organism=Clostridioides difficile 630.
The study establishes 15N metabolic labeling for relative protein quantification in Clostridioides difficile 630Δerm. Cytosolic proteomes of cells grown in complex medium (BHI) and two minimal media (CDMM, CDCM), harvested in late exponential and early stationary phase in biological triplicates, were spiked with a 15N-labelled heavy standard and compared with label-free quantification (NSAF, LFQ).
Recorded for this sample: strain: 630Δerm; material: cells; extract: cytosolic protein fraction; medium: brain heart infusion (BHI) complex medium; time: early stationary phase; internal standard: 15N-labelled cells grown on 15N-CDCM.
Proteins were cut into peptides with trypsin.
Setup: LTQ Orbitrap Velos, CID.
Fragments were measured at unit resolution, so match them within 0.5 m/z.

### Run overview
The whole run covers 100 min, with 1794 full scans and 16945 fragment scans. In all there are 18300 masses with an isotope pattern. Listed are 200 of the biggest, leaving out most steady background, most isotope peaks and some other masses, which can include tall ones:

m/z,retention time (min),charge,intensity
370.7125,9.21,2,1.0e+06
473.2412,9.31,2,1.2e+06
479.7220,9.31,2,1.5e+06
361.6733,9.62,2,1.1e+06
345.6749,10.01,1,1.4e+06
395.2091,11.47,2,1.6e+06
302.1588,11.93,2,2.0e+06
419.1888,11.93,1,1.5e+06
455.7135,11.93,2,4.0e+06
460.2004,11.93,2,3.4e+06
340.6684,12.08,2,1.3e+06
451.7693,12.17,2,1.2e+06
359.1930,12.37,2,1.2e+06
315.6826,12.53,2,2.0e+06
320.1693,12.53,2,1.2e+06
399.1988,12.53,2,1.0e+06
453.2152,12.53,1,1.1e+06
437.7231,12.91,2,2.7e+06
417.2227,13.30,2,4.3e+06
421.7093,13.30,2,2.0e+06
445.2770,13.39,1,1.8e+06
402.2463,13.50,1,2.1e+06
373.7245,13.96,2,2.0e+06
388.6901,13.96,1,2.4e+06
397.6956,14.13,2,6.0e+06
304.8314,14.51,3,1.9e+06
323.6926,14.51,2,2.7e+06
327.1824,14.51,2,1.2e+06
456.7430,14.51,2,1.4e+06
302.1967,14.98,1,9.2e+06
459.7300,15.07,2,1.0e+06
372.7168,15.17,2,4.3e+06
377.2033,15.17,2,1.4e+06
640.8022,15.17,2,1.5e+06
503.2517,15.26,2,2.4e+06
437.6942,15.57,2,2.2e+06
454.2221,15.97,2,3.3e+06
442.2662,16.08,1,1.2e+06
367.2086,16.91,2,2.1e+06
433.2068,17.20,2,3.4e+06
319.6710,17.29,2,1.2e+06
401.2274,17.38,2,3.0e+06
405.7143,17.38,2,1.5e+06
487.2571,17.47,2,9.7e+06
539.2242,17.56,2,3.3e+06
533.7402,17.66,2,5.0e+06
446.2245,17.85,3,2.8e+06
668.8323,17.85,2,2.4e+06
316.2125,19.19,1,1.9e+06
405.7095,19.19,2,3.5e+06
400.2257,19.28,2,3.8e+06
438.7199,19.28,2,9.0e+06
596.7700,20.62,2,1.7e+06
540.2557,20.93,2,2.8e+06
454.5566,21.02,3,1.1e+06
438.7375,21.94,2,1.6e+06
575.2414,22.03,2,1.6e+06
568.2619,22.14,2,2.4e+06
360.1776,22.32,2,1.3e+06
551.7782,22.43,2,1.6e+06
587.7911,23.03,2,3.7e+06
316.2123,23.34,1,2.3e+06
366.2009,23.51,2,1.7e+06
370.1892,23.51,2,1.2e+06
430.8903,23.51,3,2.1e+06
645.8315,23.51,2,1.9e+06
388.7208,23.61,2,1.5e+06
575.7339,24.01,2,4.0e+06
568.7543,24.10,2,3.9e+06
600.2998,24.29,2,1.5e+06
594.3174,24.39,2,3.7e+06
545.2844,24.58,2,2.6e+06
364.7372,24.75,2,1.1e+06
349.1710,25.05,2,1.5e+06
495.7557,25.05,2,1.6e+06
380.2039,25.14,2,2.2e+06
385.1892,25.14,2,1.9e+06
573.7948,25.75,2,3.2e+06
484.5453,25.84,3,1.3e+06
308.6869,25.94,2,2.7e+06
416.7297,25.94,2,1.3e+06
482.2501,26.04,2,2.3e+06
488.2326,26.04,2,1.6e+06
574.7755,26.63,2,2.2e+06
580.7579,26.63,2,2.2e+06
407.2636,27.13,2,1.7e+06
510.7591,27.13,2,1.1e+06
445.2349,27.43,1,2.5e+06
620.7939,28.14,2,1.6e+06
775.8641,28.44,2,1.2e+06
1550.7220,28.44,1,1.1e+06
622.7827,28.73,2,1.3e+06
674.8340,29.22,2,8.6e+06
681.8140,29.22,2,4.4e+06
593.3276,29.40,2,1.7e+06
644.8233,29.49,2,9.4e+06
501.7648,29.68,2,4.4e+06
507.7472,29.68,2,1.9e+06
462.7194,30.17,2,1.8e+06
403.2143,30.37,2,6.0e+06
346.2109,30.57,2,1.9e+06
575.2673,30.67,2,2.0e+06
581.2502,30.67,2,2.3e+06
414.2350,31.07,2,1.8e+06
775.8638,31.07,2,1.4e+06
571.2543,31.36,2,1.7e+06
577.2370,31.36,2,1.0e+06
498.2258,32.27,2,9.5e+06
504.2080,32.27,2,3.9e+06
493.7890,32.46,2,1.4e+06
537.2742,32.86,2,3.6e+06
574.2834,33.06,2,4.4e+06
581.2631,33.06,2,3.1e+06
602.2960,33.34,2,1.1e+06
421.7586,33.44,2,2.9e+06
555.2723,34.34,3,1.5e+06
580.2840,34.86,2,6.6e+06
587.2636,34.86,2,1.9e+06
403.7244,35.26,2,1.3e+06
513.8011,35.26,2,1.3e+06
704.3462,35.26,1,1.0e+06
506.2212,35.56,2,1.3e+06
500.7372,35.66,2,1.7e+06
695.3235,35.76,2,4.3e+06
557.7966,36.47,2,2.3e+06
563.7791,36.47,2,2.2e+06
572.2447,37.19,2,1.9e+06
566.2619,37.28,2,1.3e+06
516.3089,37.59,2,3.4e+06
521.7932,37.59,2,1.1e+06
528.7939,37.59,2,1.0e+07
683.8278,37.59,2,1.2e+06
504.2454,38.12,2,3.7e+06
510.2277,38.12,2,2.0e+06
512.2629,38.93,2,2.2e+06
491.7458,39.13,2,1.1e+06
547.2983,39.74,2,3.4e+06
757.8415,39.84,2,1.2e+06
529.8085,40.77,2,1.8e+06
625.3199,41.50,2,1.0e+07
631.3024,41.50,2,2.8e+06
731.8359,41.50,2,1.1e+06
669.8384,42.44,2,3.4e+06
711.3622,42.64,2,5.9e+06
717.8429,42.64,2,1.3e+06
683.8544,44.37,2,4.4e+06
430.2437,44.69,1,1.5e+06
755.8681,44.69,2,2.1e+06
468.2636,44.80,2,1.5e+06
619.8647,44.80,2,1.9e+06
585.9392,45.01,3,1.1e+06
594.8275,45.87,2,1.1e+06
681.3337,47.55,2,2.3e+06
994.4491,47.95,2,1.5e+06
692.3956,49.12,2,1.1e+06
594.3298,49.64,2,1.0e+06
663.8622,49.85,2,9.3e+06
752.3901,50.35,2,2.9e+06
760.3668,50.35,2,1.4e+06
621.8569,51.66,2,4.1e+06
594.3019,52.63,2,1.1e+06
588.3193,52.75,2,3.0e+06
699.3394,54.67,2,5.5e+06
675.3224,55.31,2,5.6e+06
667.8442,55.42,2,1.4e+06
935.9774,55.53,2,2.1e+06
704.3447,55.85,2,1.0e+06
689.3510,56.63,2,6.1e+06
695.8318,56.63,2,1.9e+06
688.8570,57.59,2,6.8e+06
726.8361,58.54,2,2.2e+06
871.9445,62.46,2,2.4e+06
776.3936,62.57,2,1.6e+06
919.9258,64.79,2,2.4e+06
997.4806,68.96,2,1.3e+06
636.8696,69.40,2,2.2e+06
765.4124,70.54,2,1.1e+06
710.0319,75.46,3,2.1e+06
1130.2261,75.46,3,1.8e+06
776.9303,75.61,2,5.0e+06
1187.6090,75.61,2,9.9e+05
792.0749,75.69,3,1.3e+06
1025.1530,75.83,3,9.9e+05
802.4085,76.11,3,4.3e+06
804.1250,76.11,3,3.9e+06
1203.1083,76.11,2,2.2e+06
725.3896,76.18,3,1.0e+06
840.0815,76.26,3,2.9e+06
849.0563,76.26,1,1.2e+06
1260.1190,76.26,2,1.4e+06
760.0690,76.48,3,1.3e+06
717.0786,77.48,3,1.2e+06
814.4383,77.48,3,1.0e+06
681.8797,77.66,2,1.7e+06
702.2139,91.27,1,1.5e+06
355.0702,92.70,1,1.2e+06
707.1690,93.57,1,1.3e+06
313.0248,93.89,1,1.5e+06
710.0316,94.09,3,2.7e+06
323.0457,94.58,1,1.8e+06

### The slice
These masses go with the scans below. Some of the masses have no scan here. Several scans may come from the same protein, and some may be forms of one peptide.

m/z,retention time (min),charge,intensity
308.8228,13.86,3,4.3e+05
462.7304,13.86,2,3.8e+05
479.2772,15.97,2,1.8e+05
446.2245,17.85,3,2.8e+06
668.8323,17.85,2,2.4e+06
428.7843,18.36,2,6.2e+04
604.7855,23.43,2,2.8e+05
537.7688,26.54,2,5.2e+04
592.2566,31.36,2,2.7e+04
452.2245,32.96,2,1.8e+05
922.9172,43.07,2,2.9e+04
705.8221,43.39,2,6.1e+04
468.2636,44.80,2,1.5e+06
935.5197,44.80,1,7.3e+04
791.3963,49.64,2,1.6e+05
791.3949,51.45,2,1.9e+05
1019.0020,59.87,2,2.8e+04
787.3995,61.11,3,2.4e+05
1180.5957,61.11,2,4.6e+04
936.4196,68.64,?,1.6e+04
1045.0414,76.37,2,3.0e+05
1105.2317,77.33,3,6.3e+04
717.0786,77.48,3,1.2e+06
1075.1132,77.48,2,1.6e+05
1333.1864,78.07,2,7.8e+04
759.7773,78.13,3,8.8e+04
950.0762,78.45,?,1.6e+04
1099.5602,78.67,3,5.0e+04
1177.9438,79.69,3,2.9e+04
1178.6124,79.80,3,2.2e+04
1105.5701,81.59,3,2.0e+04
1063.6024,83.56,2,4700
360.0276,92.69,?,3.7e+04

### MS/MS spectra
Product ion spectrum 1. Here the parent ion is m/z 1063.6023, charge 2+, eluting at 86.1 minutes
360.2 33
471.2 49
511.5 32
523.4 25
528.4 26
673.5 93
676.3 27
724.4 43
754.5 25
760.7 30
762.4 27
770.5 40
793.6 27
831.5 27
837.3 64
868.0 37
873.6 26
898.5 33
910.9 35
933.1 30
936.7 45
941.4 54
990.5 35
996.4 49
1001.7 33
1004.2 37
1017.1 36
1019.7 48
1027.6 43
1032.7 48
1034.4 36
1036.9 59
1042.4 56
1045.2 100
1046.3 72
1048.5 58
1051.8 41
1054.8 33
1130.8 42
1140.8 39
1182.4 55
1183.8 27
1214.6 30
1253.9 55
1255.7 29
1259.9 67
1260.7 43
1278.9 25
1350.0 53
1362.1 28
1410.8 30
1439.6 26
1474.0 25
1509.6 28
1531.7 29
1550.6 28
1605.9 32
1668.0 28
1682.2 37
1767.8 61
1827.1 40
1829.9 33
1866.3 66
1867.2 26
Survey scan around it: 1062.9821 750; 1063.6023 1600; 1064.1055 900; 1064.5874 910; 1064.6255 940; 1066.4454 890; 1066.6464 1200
What it could be:
1. LLIIAEDVEGEALSTLVVNK [0.99]
From: Chaperonin GroEL (groEL, Q18CT5)
Fragment annotation: 360.2 -> y3, 528.4 -> y10-H2O²⁺, 673.5 -> y6, 760.7 -> y7, 873.6 -> y8, 1054.8 -> precursor-H2O²⁺, 1130.8 -> y11, 1253.9 -> b12, 1259.9 -> y12, 1260.7 -> y12 13C, 1474.0 -> y14, 1668.0 -> b16, 1866.3 -> b18, 1867.2 -> b18 13C

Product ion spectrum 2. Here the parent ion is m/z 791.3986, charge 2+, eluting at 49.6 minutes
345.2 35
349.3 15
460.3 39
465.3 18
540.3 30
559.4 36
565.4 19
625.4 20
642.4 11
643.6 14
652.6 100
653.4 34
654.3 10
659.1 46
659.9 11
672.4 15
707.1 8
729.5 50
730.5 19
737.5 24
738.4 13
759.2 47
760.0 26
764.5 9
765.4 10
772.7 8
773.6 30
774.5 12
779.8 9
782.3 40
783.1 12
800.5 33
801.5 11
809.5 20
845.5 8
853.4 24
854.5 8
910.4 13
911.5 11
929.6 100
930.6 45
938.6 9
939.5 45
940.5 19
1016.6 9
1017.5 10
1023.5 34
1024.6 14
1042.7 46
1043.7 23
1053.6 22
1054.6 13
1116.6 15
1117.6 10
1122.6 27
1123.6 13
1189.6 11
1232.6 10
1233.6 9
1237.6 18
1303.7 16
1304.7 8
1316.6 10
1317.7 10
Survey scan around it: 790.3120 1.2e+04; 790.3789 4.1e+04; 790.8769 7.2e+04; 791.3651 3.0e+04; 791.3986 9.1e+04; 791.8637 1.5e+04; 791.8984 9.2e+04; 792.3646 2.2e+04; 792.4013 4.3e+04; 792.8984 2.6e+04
What it could be:
1. YVNM(diox)IEAGIVDPTK [0.85]
From: Chaperonin GroEL (groEL, Q18CT5)
Fragment annotation: 345.2 -> y3, 349.3 -> a3, 460.3 -> y4, 465.3 -> y9²⁺, 540.3 -> b4, 559.4 -> y5, 625.4 -> a5, 672.4 -> y6, 729.5 -> y7, 730.5 -> y7 13C, 765.4 -> b6-NH3, 800.5 -> y8, 801.5 -> y8 13C, 853.4 -> b7, 854.5 -> b7 13C, 910.4 -> b8, 929.6 -> y9, 930.6 -> y9 13C, 1023.5 -> b9, 1024.6 -> b9 13C, 1042.7 -> y10, 1043.7 -> y10 13C, 1122.6 -> b10, 1123.6 -> b10 13C, 1237.6 -> b11, 1316.6 -> b12-H2O

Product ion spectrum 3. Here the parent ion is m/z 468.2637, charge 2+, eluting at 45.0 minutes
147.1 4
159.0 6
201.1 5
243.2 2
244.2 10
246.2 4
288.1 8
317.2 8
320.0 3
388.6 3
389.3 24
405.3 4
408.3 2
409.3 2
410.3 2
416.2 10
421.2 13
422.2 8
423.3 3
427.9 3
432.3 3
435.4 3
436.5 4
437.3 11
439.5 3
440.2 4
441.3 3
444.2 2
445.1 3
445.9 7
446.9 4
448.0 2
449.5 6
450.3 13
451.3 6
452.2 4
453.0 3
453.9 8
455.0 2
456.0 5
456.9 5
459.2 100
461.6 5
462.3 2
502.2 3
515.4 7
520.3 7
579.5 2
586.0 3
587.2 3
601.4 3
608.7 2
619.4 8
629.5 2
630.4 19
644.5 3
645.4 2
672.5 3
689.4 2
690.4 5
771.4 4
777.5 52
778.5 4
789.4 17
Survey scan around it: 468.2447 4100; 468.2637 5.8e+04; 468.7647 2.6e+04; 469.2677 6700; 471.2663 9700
What it could be:
1. GTFDVVAVK [0.99]
From: Chaperonin GroEL (groEL, Q18CT5)
Fragment annotation: 147.1 -> y1, 159.0 -> b2, 246.2 -> y2, 288.1 -> b3-H2O, 317.2 -> y3, 389.3 -> y7²⁺, 416.2 -> y4, 421.2 -> b4, 459.2 -> precursor-H2O²⁺, 502.2 -> b5-H2O, 515.4 -> y5, 520.3 -> b5, 601.4 -> b6-H2O, 619.4 -> b6, 630.4 -> y6, 672.5 -> b7-H2O, 690.4 -> b7, 771.4 -> b8-H2O, 777.5 -> y7, 778.5 -> y7 13C, 789.4 -> b8

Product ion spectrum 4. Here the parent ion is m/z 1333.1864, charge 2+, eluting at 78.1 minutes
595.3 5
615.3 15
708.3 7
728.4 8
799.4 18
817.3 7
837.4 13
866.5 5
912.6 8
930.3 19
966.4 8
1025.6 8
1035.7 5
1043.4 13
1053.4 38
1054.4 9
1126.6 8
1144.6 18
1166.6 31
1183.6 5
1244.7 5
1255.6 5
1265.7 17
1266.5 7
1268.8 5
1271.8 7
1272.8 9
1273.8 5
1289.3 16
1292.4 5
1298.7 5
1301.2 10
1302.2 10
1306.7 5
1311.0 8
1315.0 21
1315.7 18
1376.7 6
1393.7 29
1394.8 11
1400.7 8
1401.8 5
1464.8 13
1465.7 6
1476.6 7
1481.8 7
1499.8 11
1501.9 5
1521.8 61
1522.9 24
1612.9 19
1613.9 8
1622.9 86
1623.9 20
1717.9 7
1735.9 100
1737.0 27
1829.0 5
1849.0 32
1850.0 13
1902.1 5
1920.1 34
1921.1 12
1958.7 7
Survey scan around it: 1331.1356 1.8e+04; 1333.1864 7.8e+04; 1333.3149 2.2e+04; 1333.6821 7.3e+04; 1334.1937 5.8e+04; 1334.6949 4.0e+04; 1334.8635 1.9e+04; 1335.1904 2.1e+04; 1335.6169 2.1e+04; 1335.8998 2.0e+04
What it could be:
1. EM(ox)LQDIAILTGAQVISEELGYDLK [0.99]
From: Chaperonin GroEL (groEL, Q18CT5)
Fragment annotation: 595.3 -> y5, 615.3 -> b5-H2O, 708.3 -> y6, 728.4 -> b6-H2O, 799.4 -> b7-H2O, 817.3 -> b7, 837.4 -> y7, 912.6 -> b8-H2O, 930.3 -> b8, 966.4 -> y8, 1025.6 -> b9-H2O, 1043.4 -> b9, 1053.4 -> y9, 1054.4 -> y9 13C, 1126.6 -> b10-H2O, 1144.6 -> b10, 1166.6 -> y10, 1183.6 -> b11-H2O, 1244.7 -> a12, 1255.6 -> b12-NH3, 1265.7 -> y11, 1266.5 -> y11 13C, 1268.8 -> y23²⁺, 1272.8 -> b12, 1273.8 -> b12 13C, 1376.7 -> y12-NH3, 1393.7 -> y12, 1394.8 -> y12 13C, 1400.7 -> b13, 1401.8 -> b13 13C, 1464.8 -> y13, 1465.7 -> y13 13C, 1481.8 -> b14-H2O, 1499.8 -> b14, 1521.8 -> y14, 1522.9 -> y14 13C, 1612.9 -> b15, 1613.9 -> b15 13C, 1622.9 -> y15, 1623.9 -> y15 13C, 1717.9 -> y16-H2O, 1735.9 -> y16, 1737.0 -> y16 13C, 1829.0 -> b17, 1849.0 -> y17, 1850.0 -> y17 13C, 1902.1 -> y18-H2O, 1920.1 -> y18, 1921.1 -> y18 13C

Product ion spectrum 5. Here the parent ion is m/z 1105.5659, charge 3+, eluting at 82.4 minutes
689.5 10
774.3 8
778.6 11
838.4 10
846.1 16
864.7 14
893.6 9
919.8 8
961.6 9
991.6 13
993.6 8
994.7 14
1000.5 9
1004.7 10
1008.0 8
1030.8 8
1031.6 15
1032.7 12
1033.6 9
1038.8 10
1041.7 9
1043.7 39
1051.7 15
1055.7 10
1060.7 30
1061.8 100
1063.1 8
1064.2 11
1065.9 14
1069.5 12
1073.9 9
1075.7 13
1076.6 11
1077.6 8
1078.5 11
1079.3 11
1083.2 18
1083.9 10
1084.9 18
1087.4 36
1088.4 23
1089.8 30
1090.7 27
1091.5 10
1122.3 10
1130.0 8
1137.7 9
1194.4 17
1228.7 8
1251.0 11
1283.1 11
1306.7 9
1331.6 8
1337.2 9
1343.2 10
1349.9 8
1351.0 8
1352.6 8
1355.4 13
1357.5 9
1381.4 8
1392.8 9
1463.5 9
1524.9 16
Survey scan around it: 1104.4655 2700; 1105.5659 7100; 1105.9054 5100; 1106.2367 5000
What it could be:
1. QIAINAGLEGAVIVQNVVNSEAETGFDALNEK at M+1 [0.35]
2. QIAINAGLEGAVIVQN(deam)VVNSEAETGFDALNEK [0.20]
3. QIAINAGLEGAVIVQNVVN(deam)SEAETGFDALNEK [0.15]
4. QIAINAGLEGAVIVQ(deam)NVVNSEAETGFDALNEK [0.05]
From: Chaperonin GroEL (groEL, Q18CT5), if the peptide is right
Fragment annotation under the best match: 689.5 -> y6, 846.1 -> b17²⁺, 893.6 -> y8, 994.7 -> y9, 1038.8 -> b11, 1060.7 -> b21²⁺, 1087.4 -> b22-H2O²⁺, 1137.7 -> b12, 1251.0 -> b13, 1306.7 -> y12-NH3, 1349.9 -> b14, 1351.0 -> b14 13C, 1352.6 -> y26²⁺, 1524.9 -> y14

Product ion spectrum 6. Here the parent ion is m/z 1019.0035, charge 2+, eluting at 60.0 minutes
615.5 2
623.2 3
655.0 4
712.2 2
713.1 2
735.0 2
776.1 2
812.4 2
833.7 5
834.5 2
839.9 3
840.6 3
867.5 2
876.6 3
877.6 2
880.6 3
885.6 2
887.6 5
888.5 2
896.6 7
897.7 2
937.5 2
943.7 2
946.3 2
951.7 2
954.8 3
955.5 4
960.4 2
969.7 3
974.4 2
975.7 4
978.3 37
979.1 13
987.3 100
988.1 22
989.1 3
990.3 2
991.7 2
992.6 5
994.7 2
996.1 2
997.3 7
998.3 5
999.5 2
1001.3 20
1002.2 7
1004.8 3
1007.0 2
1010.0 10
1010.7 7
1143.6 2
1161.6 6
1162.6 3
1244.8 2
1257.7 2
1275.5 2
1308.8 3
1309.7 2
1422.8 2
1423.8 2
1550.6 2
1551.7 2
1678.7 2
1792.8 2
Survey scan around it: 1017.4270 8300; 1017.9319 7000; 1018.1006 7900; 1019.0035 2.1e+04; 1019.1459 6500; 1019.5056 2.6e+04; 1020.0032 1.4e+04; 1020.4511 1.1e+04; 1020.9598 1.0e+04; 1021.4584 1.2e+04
What it could be:
1. EIELEDRFENM(ox)GAQLVK [0.99]
From: Chaperonin GroEL (groEL, Q18CT5)
Fragment annotation: 615.5 -> y6, 655.0 -> y11²⁺, 833.7 -> y14²⁺, 876.6 -> y8, 877.6 -> y8 13C, 954.8 -> y16²⁺, 1010.0 -> precursor-H2O²⁺, 1143.6 -> b9-H2O, 1161.6 -> b9, 1162.6 -> b9 13C, 1275.5 -> b10, 1308.8 -> y11, 1309.7 -> y11 13C, 1422.8 -> b11

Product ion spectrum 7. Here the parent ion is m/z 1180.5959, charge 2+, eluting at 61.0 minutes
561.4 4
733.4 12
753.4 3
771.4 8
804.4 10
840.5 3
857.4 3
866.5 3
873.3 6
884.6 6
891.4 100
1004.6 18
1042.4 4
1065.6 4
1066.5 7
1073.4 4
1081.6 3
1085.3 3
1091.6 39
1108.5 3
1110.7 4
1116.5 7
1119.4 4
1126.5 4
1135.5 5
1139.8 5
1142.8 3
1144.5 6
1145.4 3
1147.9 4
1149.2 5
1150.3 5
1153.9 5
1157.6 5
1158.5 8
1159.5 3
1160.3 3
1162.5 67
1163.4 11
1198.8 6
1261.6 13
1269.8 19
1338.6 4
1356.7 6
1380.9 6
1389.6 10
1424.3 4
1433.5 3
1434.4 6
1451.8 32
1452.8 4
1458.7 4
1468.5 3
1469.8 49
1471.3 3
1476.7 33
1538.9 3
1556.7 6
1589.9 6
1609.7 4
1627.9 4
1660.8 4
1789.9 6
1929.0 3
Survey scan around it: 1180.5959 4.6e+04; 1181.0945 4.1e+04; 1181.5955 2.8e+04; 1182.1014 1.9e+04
What it could be:
1. IVETQEAISQVASISAGDEEVGK [0.99]
From: Chaperonin GroEL (groEL, Q18CT5)
Fragment annotation: 561.4 -> y5, 733.4 -> y7, 753.4 -> b7-H2O, 771.4 -> b7, 804.4 -> y8, 866.5 -> b8-H2O, 873.3 -> y9-H2O, 884.6 -> b8, 891.4 -> y9, 1004.6 -> y10, 1073.4 -> y11-H2O, 1081.6 -> b10-H2O, 1091.6 -> y11, 1144.5 -> y12-H2O, 1145.4 -> y12-H2O 13C, 1162.5 -> y12, 1163.4 -> y12 13C, 1261.6 -> y13, 1269.8 -> b12, 1356.7 -> b13, 1389.6 -> y14, 1451.8 -> b14-H2O, 1458.7 -> y15-H2O, 1469.8 -> b14, 1476.7 -> y15, 1538.9 -> b15-H2O, 1589.9 -> y16, 1627.9 -> b16, 1660.8 -> y17, 1789.9 -> y18, 1929.0 -> b19

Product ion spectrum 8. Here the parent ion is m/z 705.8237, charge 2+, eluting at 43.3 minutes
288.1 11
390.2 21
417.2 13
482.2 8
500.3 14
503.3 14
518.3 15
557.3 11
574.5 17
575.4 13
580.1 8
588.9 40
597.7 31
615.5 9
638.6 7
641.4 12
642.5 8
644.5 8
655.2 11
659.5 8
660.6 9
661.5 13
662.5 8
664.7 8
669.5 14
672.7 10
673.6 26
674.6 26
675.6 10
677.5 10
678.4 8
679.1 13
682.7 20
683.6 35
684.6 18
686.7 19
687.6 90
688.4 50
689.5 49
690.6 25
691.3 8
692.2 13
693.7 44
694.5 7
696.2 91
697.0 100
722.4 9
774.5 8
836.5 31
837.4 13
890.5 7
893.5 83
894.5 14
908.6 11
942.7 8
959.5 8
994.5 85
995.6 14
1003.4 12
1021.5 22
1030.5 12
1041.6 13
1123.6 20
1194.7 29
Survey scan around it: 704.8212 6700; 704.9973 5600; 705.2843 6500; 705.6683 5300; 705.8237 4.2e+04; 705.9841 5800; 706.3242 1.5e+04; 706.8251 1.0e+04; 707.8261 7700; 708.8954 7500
What it could be:
1. SEAETGFDALNEK [0.99]
From: Chaperonin GroEL (groEL, Q18CT5)
Fragment annotation: 288.1 -> b3, 390.2 -> y3, 417.2 -> b4, 500.3 -> b5-H2O, 503.3 -> y4, 518.3 -> b5, 557.3 -> b6-H2O, 574.5 -> y5, 597.7 -> y11²⁺, 689.5 -> y6, 690.6 -> y6 13C, 697.0 -> precursor-H2O²⁺, 722.4 -> b7, 836.5 -> y7, 890.5 -> b9-H2O, 893.5 -> y8, 894.5 -> y8 13C, 908.6 -> b9, 994.5 -> y9, 995.6 -> y9 13C, 1003.4 -> b10-H2O, 1021.5 -> b10, 1123.6 -> y10, 1194.7 -> y11

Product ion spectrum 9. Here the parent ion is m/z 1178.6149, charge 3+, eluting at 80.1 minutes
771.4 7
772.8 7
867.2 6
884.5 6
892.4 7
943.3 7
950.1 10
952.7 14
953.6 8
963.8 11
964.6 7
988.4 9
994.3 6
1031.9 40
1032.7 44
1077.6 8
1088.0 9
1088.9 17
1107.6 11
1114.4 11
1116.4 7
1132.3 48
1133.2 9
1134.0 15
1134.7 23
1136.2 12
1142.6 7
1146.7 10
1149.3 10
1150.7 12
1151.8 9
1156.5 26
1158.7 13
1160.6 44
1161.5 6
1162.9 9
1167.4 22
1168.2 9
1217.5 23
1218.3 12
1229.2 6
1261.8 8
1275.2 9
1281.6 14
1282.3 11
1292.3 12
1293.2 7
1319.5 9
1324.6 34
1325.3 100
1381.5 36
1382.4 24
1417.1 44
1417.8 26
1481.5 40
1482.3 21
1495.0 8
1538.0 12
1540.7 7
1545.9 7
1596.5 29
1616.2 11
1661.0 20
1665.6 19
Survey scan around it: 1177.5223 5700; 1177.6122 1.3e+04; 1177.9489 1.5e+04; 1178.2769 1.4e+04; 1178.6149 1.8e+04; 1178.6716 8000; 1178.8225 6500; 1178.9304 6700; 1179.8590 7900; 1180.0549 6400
What it could be:
1. IVETQEAISQVASISAGDEEVGKLIAEAM(ox)EIVGK at M+3 [0.45]
2. IVETQEAISQ(deam)VASISAGDEEVGKLIAEAM(ox)EIVGK at M+2 [0.30]
The 1 Da shift has two readings: isotope or deamidation.
From: Chaperonin GroEL (groEL, Q18CT5), if the peptide is right
Fragment annotation under the best match: 771.4 -> b7, 884.5 -> b8, 892.4 -> y8, 952.7 -> y18²⁺, 988.4 -> y19²⁺, 1031.9 -> y20²⁺, 1088.0 -> y21²⁺, 1107.6 -> b22²⁺, 1167.4 -> y23²⁺, 1324.6 -> y26²⁺

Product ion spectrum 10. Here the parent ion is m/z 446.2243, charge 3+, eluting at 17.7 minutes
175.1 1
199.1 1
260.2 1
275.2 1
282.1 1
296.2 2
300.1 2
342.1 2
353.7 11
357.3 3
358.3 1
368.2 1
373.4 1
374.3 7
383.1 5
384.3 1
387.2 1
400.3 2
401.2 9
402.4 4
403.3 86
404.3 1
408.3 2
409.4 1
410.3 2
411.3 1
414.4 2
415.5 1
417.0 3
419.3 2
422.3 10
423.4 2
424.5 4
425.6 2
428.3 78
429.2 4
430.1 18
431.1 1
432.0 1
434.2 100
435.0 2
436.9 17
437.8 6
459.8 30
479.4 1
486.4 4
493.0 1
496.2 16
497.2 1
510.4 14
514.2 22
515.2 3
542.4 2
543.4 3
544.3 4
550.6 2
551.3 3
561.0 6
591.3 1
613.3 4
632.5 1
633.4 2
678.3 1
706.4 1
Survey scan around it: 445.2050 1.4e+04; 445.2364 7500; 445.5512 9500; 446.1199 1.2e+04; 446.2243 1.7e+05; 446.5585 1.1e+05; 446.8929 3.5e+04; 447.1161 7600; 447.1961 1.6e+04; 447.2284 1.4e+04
What it could be:
1. ESTTIVDGSGDKK [0.99]
From: Chaperonin GroEL (groEL, Q18CT5)
Fragment annotation: 353.7 -> y7²⁺, 401.2 -> b4-H2O, 403.3 -> y8²⁺, 419.3 -> b4, 436.9 -> b9-H2O²⁺, 459.8 -> y9²⁺, 510.4 -> y10²⁺, 514.2 -> b5-H2O, 515.2 -> b5-H2O 13C, 561.0 -> y11²⁺, 613.3 -> b6-H2O

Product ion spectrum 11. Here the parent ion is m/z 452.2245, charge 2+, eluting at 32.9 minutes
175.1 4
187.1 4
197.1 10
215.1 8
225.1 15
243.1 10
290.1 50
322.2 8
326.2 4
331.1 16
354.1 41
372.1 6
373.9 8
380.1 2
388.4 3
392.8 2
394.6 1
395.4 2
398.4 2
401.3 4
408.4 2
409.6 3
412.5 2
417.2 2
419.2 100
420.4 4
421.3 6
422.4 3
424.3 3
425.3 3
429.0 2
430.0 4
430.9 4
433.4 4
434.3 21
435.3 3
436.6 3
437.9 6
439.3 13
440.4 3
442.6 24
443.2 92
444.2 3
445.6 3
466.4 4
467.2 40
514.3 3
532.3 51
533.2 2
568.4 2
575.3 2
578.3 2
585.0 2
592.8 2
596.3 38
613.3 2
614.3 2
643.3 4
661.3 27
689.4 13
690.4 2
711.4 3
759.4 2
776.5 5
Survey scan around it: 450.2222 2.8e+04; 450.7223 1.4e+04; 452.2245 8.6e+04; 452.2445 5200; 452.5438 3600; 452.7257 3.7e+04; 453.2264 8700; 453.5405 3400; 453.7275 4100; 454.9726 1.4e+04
What it could be:
1. EIELEDR [0.99]
From: Chaperonin GroEL (groEL, Q18CT5)
Fragment annotation: 175.1 -> y1, 215.1 -> a2, 225.1 -> b2-H2O, 243.1 -> b2, 290.1 -> y2, 331.1 -> y5²⁺, 354.1 -> b3-H2O, 372.1 -> b3, 419.2 -> y3, 420.4 -> y3 13C, 443.2 -> precursor-H2O²⁺, 467.2 -> b4-H2O, 514.3 -> y4-H2O, 532.3 -> y4, 533.2 -> y4 13C, 596.3 -> b5-H2O, 643.3 -> y5-H2O, 661.3 -> y5

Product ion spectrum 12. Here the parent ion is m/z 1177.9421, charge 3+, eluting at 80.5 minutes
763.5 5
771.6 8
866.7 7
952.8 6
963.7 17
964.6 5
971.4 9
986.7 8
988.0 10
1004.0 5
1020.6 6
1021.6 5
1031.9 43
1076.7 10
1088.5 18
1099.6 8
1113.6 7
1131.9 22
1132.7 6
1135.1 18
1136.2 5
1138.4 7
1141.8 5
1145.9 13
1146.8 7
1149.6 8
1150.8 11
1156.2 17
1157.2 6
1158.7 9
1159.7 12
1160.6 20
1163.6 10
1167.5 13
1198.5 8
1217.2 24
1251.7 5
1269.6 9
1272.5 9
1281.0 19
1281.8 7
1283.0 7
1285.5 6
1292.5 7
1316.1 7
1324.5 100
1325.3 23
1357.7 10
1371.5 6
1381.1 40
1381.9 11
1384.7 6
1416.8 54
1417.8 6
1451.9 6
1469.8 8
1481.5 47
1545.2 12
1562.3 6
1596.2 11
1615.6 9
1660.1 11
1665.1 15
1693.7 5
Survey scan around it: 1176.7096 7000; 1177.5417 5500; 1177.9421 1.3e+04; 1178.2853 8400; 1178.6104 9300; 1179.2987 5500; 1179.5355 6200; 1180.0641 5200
What it could be: unidentified

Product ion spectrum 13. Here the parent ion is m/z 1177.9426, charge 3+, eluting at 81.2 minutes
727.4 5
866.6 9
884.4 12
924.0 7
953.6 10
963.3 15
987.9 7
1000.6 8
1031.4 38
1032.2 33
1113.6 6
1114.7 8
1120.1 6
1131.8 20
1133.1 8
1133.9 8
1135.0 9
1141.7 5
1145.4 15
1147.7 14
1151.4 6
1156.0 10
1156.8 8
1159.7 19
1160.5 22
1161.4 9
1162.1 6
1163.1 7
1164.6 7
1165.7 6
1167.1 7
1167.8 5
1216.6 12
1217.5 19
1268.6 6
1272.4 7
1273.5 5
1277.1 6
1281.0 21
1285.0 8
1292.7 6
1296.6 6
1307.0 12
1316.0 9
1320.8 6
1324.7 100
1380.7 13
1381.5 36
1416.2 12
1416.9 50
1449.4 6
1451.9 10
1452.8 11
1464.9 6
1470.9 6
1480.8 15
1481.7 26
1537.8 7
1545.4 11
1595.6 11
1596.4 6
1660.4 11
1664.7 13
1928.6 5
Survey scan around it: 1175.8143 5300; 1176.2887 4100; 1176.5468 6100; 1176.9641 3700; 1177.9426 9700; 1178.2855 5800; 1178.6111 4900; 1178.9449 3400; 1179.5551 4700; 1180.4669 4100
What it could be:
1. IVETQEAISQ(deam)VASISAGDEEVGKLIAEAM(ox)EIVGK [0.75]
2. IVETQEAISQVASISAGDEEVGKLIAEAM(ox)EIVGK at M+1 [0.15]
3. IVETQ(deam)EAISQVASISAGDEEVGKLIAEAM(ox)EIVGK [0.05]
From: Chaperonin GroEL (groEL, Q18CT5)
Fragment annotation under the best match: 866.6 -> y16²⁺ or b8-H2O, 884.4 -> b8, 924.0 -> y17²⁺, 963.3 -> y9, 1031.4 -> y20²⁺, 1131.8 -> y22²⁺, 1163.1 -> b23-H2O²⁺, 1167.1 -> y23²⁺, 1216.6 -> y24²⁺, 1281.0 -> y25²⁺, 1285.0 -> b25²⁺, 1320.8 -> b26²⁺, 1324.7 -> y26²⁺, 1381.5 -> y27²⁺, 1416.9 -> y28²⁺, 1452.8 -> b14-H2O, 1470.9 -> b14, 1481.7 -> y29²⁺, 1545.4 -> y30²⁺, 1595.6 -> y31²⁺, 1660.4 -> y32²⁺, 1664.7 -> b32²⁺

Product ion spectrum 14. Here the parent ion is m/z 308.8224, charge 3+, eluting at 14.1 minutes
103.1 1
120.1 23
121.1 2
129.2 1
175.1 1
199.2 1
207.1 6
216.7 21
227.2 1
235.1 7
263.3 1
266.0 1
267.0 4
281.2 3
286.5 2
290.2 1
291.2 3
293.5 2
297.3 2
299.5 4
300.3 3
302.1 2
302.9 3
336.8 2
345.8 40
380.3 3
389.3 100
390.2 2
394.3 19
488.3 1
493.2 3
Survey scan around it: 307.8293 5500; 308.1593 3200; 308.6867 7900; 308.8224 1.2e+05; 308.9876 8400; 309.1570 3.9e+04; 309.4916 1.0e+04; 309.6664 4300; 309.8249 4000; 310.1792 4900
What it could be:
1. FSEETRR [0.99]
From: Chaperonin GroEL (groEL, Q18CT5)
Fragment annotation: 120.1 -> F immonium, 207.1 -> a2, 216.7 -> y3²⁺, 235.1 -> b2, 281.2 -> y4²⁺, 345.8 -> y5²⁺, 389.3 -> y6²⁺, 493.2 -> b4

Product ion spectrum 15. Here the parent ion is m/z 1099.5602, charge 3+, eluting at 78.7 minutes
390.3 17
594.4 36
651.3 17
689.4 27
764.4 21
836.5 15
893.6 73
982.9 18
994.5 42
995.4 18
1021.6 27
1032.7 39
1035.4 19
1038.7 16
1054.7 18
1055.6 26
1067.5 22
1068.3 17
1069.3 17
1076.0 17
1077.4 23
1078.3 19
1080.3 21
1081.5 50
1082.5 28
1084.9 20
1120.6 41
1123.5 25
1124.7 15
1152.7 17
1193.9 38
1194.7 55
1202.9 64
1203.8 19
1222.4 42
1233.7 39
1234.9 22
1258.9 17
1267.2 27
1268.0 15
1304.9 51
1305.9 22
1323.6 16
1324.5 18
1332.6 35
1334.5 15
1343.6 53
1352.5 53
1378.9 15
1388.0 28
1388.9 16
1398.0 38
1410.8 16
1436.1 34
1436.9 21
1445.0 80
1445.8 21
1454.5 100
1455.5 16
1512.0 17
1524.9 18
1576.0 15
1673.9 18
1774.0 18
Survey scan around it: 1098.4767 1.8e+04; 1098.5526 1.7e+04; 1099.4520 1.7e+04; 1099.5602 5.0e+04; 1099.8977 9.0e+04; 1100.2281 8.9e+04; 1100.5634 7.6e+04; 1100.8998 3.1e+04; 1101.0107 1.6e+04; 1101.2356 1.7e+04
Compared with scan 8, this peptide measures about 1886.03 Da heavier. The peaks in common include scan 8's y3, y6, y7, y9, y10 and y11.
What it could be:
1. (pyro)-QIAINAGLEGAVIVQNVVNSEAETGFDALNEK [0.99]
From: Chaperonin GroEL (groEL, Q18CT5)
Fragment annotation: 390.3 -> y3, 594.4 -> b6, 651.3 -> b7, 689.4 -> y6, 764.4 -> b8, 836.5 -> y7, 893.6 -> y8 or b9, 982.9 -> y18²⁺, 994.5 -> y9, 995.4 -> y9 13C, 1021.6 -> b11, 1032.7 -> y19²⁺, 1080.3 -> y20-H2O²⁺, 1120.6 -> b12, 1123.5 -> y10, 1193.9 -> b24-H2O²⁺ or y23-H2O²⁺, 1194.7 -> y11, 1202.9 -> y23²⁺ or b24²⁺, 1222.4 -> b25-H2O²⁺, 1233.7 -> b13, 1234.9 -> b13 13C, 1267.2 -> y24²⁺, 1304.9 -> b26²⁺, 1323.6 -> y12, 1332.6 -> b14, 1352.5 -> y26²⁺, 1378.9 -> y27-H2O²⁺, 1388.0 -> y27²⁺, 1398.0 -> b28²⁺, 1410.8 -> y13, 1445.0 -> y28²⁺, 1454.5 -> b29²⁺, 1524.9 -> y14, 1576.0 -> b31²⁺, 1673.9 -> b17

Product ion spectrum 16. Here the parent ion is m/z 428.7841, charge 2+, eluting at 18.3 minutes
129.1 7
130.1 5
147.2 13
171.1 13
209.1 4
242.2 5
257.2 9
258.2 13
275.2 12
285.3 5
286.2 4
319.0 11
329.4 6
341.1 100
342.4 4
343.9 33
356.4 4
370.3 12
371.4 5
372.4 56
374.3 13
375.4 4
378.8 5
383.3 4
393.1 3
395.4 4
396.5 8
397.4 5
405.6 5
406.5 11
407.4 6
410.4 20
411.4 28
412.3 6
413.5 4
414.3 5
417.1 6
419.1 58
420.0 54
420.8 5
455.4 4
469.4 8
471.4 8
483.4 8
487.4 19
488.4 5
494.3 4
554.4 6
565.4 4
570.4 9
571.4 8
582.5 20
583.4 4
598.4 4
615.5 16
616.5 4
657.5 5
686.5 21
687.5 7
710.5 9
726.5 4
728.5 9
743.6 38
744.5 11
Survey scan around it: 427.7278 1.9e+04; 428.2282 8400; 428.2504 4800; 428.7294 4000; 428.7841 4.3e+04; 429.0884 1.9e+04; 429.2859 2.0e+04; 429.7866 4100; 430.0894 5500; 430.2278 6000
What it could be:
1. LGAQIVKK [0.99]
From: Chaperonin GroEL (groEL, Q18CT5)
Fragment annotation: 147.2 -> y1, 171.1 -> b2, 242.2 -> b3, 257.2 -> y2-H2O, 258.2 -> y2-NH3, 275.2 -> y2, 343.9 -> y6²⁺, 356.4 -> y3-H2O, 370.3 -> b4, 372.4 -> y7²⁺, 374.3 -> y3, 375.4 -> y3 13C, 455.4 -> a5, 469.4 -> y4-H2O, 483.4 -> b5, 487.4 -> y4, 488.4 -> y4 13C, 554.4 -> a6, 565.4 -> b6-NH3, 582.5 -> b6, 583.4 -> b6 13C, 598.4 -> y5-NH3, 615.5 -> y5, 616.5 -> y5 13C, 686.5 -> y6, 687.5 -> y6 13C, 710.5 -> b7, 726.5 -> y7-NH3, 743.6 -> y7, 744.5 -> y7 13C

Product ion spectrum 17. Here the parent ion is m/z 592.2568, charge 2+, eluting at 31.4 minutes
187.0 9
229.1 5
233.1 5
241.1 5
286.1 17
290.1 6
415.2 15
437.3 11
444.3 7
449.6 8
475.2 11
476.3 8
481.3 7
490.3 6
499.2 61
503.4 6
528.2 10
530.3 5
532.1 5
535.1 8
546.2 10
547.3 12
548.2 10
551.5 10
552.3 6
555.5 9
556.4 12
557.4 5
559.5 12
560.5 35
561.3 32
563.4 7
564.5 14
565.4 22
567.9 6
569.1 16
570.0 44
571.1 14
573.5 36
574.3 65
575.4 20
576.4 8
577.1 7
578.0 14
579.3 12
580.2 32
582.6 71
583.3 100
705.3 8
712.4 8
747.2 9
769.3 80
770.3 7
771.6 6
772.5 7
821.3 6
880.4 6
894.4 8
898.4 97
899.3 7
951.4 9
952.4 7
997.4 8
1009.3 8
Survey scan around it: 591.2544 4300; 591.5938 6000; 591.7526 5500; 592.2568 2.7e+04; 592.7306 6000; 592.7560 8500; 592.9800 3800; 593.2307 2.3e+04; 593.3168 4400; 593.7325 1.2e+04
What it could be:
1. DAVEGM(ox)QFDR [0.99]
From: Chaperonin GroEL (groEL, Q18CT5)
Fragment annotation: 187.0 -> b2, 286.1 -> b3, 290.1 -> y2, 415.2 -> b4, 437.3 -> y3, 444.3 -> a5, 449.6 -> y7²⁺, 499.2 -> y8²⁺, 535.1 -> y9²⁺, 547.3 -> y4-H2O, 565.4 -> y4, 583.3 -> precursor-H2O²⁺, 712.4 -> y5, 747.2 -> b7, 769.3 -> y6, 770.3 -> y6 13C, 880.4 -> y7-H2O, 894.4 -> b8, 898.4 -> y7, 899.3 -> y7 13C, 997.4 -> y8, 1009.3 -> b9

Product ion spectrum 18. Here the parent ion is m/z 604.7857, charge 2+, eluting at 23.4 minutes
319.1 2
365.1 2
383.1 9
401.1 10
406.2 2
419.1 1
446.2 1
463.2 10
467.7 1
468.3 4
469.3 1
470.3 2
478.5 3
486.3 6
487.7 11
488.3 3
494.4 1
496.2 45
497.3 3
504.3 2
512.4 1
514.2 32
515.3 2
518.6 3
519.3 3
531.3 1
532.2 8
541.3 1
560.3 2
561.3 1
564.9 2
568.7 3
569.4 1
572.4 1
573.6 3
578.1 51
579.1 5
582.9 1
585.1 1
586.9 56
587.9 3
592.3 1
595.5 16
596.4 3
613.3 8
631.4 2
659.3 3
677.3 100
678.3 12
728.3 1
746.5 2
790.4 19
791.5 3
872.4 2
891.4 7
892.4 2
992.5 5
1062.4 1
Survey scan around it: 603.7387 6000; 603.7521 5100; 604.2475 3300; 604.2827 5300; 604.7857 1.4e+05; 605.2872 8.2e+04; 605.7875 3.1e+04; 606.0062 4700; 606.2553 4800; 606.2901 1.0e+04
What it could be:
1. ESTTIVDGSGDK [0.99]
From: Chaperonin GroEL (groEL, Q18CT5)
Fragment annotation: 319.1 -> y3, 401.1 -> b4-H2O, 463.2 -> y5, 487.7 -> y10-H2O²⁺, 514.2 -> b5-H2O, 515.3 -> b5-H2O 13C, 532.2 -> b5, 560.3 -> y6-H2O, 561.3 -> y6-H2O 13C, 578.1 -> y6, 579.1 -> y6 13C, 613.3 -> b6-H2O, 659.3 -> y7-H2O, 677.3 -> y7, 678.3 -> y7 13C, 790.4 -> y8, 791.5 -> y8 13C, 891.4 -> y9, 892.4 -> y9 13C, 992.5 -> y10

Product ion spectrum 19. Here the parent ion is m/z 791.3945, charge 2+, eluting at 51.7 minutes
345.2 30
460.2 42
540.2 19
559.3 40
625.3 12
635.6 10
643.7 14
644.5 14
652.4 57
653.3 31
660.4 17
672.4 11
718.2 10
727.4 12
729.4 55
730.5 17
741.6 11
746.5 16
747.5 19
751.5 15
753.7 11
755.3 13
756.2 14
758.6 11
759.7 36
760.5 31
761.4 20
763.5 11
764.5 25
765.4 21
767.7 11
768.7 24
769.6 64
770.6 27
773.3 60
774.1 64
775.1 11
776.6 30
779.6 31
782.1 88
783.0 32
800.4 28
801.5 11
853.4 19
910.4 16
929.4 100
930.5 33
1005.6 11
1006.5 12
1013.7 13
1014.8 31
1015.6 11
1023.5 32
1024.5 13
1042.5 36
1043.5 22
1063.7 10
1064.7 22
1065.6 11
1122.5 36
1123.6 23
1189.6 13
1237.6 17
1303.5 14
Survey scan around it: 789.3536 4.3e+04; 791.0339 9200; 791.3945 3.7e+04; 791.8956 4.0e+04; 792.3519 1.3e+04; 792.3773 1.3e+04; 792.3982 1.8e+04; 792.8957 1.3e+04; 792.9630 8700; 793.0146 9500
Same precursor as scan 2, but 2 min later. Shared peaks include that scan's y3, y4, y5, y6, y7, y8, y9 and y10.
What it could be:
1. YVNM(diox)IEAGIVDPTK [0.85]
From: Chaperonin GroEL (groEL, Q18CT5)
Fragment annotation: 345.2 -> y3, 460.2 -> y4, 540.2 -> b4, 559.3 -> y5, 625.3 -> a5, 660.4 -> y12²⁺, 672.4 -> y6, 729.4 -> y7, 730.5 -> y7 13C, 800.4 -> y8, 801.5 -> y8 13C, 853.4 -> b7, 910.4 -> b8, 929.4 -> y9, 930.5 -> y9 13C, 1023.5 -> b9, 1042.5 -> y10, 1043.5 -> y10 13C, 1122.5 -> b10, 1123.6 -> b10 13C, 1237.6 -> b11

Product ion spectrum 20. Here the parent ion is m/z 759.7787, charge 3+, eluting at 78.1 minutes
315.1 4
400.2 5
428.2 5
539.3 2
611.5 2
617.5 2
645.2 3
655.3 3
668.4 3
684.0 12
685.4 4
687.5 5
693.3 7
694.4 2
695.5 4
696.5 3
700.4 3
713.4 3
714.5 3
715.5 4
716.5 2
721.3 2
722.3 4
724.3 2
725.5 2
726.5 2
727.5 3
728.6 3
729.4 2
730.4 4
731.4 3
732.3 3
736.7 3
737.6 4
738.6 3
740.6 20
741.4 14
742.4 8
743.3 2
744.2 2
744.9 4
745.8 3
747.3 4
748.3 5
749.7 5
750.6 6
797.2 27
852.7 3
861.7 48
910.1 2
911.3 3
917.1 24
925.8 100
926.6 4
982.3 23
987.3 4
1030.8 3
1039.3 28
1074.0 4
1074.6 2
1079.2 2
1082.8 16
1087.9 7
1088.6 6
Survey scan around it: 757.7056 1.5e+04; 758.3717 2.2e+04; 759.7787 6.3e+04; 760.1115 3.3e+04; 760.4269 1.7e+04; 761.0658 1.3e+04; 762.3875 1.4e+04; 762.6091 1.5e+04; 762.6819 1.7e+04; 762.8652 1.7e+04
What it could be:
1. ISNIQELLPVLEQIVQQGKK [0.90]
From: Chaperonin GroEL (groEL, Q18CT5)
Fragment annotation: 428.2 -> b4, 684.0 -> y12²⁺, 685.4 -> b6, 687.5 -> y6, 740.6 -> y13²⁺, 797.2 -> y14²⁺, 861.7 -> y15²⁺, 925.8 -> y16²⁺, 982.3 -> y17²⁺, 1039.3 -> y18²⁺, 1082.8 -> y19²⁺

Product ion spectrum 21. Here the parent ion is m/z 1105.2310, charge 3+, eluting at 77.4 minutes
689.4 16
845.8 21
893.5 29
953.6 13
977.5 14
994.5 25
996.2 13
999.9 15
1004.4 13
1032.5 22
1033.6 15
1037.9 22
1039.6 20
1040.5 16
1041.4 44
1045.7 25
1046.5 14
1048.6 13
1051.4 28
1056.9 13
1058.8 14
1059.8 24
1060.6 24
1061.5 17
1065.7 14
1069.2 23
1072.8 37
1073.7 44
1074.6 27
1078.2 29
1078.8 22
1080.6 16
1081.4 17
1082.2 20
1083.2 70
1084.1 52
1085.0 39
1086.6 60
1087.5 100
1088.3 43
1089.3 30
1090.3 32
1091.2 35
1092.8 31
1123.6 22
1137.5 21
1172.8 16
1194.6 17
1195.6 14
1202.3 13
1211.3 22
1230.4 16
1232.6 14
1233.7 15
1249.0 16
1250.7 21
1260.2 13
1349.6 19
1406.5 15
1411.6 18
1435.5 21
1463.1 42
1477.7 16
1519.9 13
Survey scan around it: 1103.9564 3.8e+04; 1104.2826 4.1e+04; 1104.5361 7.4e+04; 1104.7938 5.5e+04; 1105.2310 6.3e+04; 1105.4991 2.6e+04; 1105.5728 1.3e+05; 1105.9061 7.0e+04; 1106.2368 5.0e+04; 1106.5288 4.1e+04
Against scan 15, this peptide measures about 17.01 Da heavier. Shared peaks include that scan's y6, y9, y10, y11 and y19²⁺. Moved by the same mass, divided by the ion's charge: that scan's b12 to 1137.5, b13 to 1250.7, b14 to 1349.6, b28²⁺ to 1406.5, b29²⁺ to 1463.1.
What it could be:
1. QIAINAGLEGAVIVQNVVNSEAETGFDALNEK [0.90]
From: Chaperonin GroEL (groEL, Q18CT5)
Fragment annotation: 689.4 -> y6, 893.5 -> y8, 977.5 -> y9-NH3, 994.5 -> y9, 996.2 -> b20²⁺, 1032.5 -> y19²⁺, 1123.6 -> y10, 1137.5 -> b12, 1194.6 -> y11, 1195.6 -> y11 13C, 1211.3 -> b24²⁺, 1232.6 -> b13-H2O, 1233.7 -> b13-NH3, 1250.7 -> b13, 1349.6 -> b14, 1406.5 -> b28²⁺, 1463.1 -> b29²⁺, 1477.7 -> b15, 1519.9 -> b30²⁺

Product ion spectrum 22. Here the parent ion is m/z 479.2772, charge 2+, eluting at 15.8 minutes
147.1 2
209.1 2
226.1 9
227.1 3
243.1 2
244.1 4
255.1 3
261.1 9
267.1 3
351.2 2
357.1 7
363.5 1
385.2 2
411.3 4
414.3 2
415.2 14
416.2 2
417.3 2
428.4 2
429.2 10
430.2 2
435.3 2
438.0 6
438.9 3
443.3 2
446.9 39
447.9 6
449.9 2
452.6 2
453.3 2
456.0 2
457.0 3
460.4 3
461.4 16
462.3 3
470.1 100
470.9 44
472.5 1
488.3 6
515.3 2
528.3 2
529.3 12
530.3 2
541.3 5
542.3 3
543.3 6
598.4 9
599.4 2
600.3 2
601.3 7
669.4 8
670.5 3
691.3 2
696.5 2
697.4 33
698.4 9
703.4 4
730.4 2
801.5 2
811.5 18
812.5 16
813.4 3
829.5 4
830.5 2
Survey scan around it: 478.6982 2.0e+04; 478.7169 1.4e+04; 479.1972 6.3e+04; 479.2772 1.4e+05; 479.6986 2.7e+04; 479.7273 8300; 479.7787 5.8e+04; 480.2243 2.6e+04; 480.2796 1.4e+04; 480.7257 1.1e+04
What it could be:
1. RALEAGVNK [0.99]
From: Chaperonin GroEL (groEL, Q18CT5)
Fragment annotation: 147.1 -> y1, 244.1 -> y2-NH3, 261.1 -> y2, 417.3 -> y4, 470.1 -> precursor-H2O²⁺, 488.3 -> y5, 541.3 -> b5, 598.4 -> b6, 669.4 -> a7, 697.4 -> b7, 698.4 -> b7 13C, 811.5 -> b8

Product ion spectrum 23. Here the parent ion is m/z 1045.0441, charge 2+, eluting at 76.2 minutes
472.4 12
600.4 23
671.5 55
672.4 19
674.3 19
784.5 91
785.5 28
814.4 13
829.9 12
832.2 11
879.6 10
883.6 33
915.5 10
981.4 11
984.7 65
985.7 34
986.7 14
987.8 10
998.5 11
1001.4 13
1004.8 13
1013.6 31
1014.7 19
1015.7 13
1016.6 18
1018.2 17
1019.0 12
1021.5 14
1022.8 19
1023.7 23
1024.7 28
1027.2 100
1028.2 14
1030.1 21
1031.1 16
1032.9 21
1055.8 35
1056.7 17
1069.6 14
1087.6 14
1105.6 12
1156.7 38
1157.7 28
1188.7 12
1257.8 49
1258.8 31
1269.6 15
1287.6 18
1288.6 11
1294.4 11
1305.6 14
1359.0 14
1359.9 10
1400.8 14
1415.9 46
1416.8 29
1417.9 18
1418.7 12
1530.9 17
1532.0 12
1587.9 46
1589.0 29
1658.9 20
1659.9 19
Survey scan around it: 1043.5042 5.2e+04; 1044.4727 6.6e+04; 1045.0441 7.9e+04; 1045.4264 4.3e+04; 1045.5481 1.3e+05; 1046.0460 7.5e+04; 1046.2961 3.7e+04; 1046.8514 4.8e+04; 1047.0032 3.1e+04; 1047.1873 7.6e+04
What it could be:
1. TN(deam)DVAGDGTTTATVLAQAIIR [0.95]
From: Chaperonin GroEL (groEL, Q18CT5)
Fragment annotation: 472.4 -> y4, 600.4 -> y5, 671.5 -> y6, 672.4 -> y6 13C, 674.3 -> b7, 784.5 -> y7, 785.5 -> y7 13C, 814.4 -> b9-H2O, 829.9 -> y17²⁺, 832.2 -> b9, 879.6 -> y18²⁺, 883.6 -> y8, 915.5 -> b10-H2O, 984.7 -> y9, 985.7 -> y9 13C, 1055.8 -> y10, 1056.7 -> y10 13C, 1105.6 -> b12, 1156.7 -> y11, 1157.7 -> y11 13C, 1257.8 -> y12, 1258.8 -> y12 13C, 1287.6 -> b14-H2O, 1305.6 -> b14, 1400.8 -> b15-H2O, 1415.9 -> y14, 1416.8 -> y14 13C, 1530.9 -> y15, 1532.0 -> y15 13C, 1587.9 -> y16, 1589.0 -> y16 13C, 1658.9 -> y17, 1659.9 -> y17 13C

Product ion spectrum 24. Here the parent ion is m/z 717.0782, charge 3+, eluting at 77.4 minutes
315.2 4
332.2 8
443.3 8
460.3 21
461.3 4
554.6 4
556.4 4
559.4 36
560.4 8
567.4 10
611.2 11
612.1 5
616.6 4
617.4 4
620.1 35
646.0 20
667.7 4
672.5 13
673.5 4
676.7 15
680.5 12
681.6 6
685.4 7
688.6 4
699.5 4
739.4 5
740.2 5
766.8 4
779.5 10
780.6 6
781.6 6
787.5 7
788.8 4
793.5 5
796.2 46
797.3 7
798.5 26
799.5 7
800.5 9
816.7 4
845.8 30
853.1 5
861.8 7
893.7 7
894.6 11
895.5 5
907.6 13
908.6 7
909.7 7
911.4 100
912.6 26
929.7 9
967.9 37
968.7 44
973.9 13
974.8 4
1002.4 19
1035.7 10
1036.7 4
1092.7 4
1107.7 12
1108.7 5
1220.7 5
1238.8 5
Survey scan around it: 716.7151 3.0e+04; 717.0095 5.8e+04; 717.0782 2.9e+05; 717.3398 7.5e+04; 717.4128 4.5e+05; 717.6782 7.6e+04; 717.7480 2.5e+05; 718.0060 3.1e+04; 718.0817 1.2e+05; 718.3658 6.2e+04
Relative to scan 20, this peptide measures about 128.10 Da lighter. Shared peaks include that scan's b6. Moved by the same mass, divided by the ion's charge: scan 20's y6 to 559.4 (y5 here), y12²⁺ to 620.1 (y11²⁺ here), y13²⁺ to 676.7 (y12²⁺ here).
What it could be:
1. ISNIQELLPVLEQIVQQGK [0.99]
From: Chaperonin GroEL (groEL, Q18CT5)
Fragment annotation: 332.2 -> y3, 443.3 -> y4-NH3, 460.3 -> y4, 461.3 -> y4 13C, 554.6 -> b10²⁺, 556.4 -> b5, 559.4 -> y5, 560.4 -> y5 13C, 611.2 -> b11²⁺ or y11-H2O²⁺, 620.1 -> y11²⁺, 672.5 -> y6, 673.5 -> y6 13C, 676.7 -> y12²⁺, 685.4 -> b6, 739.4 -> b13²⁺, 796.2 -> b14²⁺, 798.5 -> b7, 799.5 -> b7 13C, 800.5 -> y7, 845.8 -> b15²⁺, 893.7 -> b8-H2O, 894.6 -> b8-NH3, 895.5 -> b8-NH3 13C, 911.4 -> b8, 912.6 -> b8 13C, 929.7 -> y8, 973.9 -> b17²⁺, 1002.4 -> b18²⁺, 1107.7 -> b10, 1108.7 -> b10 13C, 1238.8 -> y11

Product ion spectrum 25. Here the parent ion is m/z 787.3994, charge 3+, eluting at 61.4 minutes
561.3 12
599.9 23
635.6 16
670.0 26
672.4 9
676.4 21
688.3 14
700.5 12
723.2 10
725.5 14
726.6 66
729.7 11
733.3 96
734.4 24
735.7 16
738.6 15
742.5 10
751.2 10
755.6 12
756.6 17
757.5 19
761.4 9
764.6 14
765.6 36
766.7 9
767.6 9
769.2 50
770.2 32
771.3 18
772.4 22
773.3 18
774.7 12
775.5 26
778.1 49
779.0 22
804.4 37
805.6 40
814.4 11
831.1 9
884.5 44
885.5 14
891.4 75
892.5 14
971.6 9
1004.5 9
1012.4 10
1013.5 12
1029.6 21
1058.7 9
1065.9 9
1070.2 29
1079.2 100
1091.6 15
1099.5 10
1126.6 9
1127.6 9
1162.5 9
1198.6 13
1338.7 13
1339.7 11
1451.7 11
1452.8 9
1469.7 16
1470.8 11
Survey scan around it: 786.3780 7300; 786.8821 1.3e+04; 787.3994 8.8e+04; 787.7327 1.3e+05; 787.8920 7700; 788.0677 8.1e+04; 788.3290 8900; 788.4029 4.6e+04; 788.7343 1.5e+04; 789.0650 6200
Same neutral mass as scan 7, at another charge and at about the same time. Shared peaks include scan 7's b8, y5, y7, y8, y9, y10, y11 and y12.
What it could be:
1. IVETQEAISQVASISAGDEEVGK [0.99]
From: Chaperonin GroEL (groEL, Q18CT5)
Fragment annotation: 561.3 -> y5, 599.9 -> b11²⁺, 635.6 -> b12²⁺, 670.0 -> b13-H2O²⁺, 676.4 -> y6, 700.5 -> b6, 726.6 -> b14-H2O²⁺, 733.3 -> y7, 734.4 -> y7 13C, 735.7 -> b14²⁺, 804.4 -> y8, 805.6 -> b16-H2O²⁺, 814.4 -> b16²⁺, 831.1 -> y17²⁺, 884.5 -> b8, 885.5 -> b8 13C, 891.4 -> y9, 892.5 -> y9 13C, 971.6 -> b9, 1004.5 -> y10, 1029.6 -> b20²⁺, 1070.2 -> b21-H2O²⁺, 1079.2 -> b21²⁺, 1091.6 -> y11, 1162.5 -> y12, 1198.6 -> b11, 1338.7 -> b13-H2O, 1339.7 -> b13-H2O 13C

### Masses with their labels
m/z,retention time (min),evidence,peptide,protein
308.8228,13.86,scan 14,FSEETRR,groEL
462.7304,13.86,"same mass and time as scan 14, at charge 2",FSEETRR,groEL
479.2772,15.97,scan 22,RALEAGVNK,groEL
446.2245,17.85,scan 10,ESTTIVDGSGDKK,groEL
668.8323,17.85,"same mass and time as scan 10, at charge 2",ESTTIVDGSGDKK,groEL
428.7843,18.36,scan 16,LGAQIVKK,groEL
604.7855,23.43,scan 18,ESTTIVDGSGDK,groEL
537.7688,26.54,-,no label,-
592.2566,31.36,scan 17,DAVEGM(ox)QFDR,groEL
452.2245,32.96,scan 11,EIELEDR,groEL
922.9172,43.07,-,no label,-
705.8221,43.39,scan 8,SEAETGFDALNEK,groEL
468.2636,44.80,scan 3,GTFDVVAVK,groEL
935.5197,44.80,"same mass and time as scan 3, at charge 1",GTFDVVAVK,groEL
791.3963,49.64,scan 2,YVNM(diox)IEAGIVDPTK,groEL
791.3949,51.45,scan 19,YVNM(diox)IEAGIVDPTK,groEL
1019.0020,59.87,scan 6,EIELEDRFENM(ox)GAQLVK,groEL
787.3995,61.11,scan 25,IVETQEAISQVASISAGDEEVGK,groEL
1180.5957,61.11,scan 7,IVETQEAISQVASISAGDEEVGK,groEL
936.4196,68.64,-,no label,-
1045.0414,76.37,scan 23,TN(deam)DVAGDGTTTATVLAQAIIR,groEL
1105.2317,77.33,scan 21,QIAINAGLEGAVIVQNVVNSEAETGFDALNEK,groEL
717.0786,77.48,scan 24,ISNIQELLPVLEQIVQQGK,groEL
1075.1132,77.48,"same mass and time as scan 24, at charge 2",ISNIQELLPVLEQIVQQGK,groEL
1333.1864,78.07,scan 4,EM(ox)LQDIAILTGAQVISEELGYDLK,groEL
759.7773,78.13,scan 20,ISNIQELLPVLEQIVQQGKK,groEL
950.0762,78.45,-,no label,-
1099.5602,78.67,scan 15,(pyro)-QIAINAGLEGAVIVQNVVNSEAETGFDALNEK,groEL
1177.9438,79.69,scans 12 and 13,IVETQEAISQ(deam)VASISAGDEEVGKLIAEAM(ox)EIVGK (modification uncertain),groEL
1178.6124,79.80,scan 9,IVETQEAISQVASISAGDEEVGKLIAEAM(ox)EIVGK at M+3 (only a guess),"groEL, if the peptide is right"
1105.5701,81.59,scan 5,QIAINAGLEGAVIVQNVVNSEAETGFDALNEK at M+1 (only a guess),"groEL, if the peptide is right"
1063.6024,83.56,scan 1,LLIIAEDVEGEALSTLVVNK,groEL
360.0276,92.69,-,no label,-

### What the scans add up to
- Scans 1, 2, 3, 4, 6, 7, 8, 10, 11, 13, 14, 15, 16, 17, 18, 19, 20, 21, 22, 23, 24 and 25: 19 peptides of Chaperonin GroEL (groEL, Q18CT5). These scans cover residues 7-21, 58-74, 80-100, 136-169, 186-195, 225-264, 267-275, 285-308, 326-338, 437-444 and 452-497 of its 542 residues. Scans 5 and 9 may belong here too.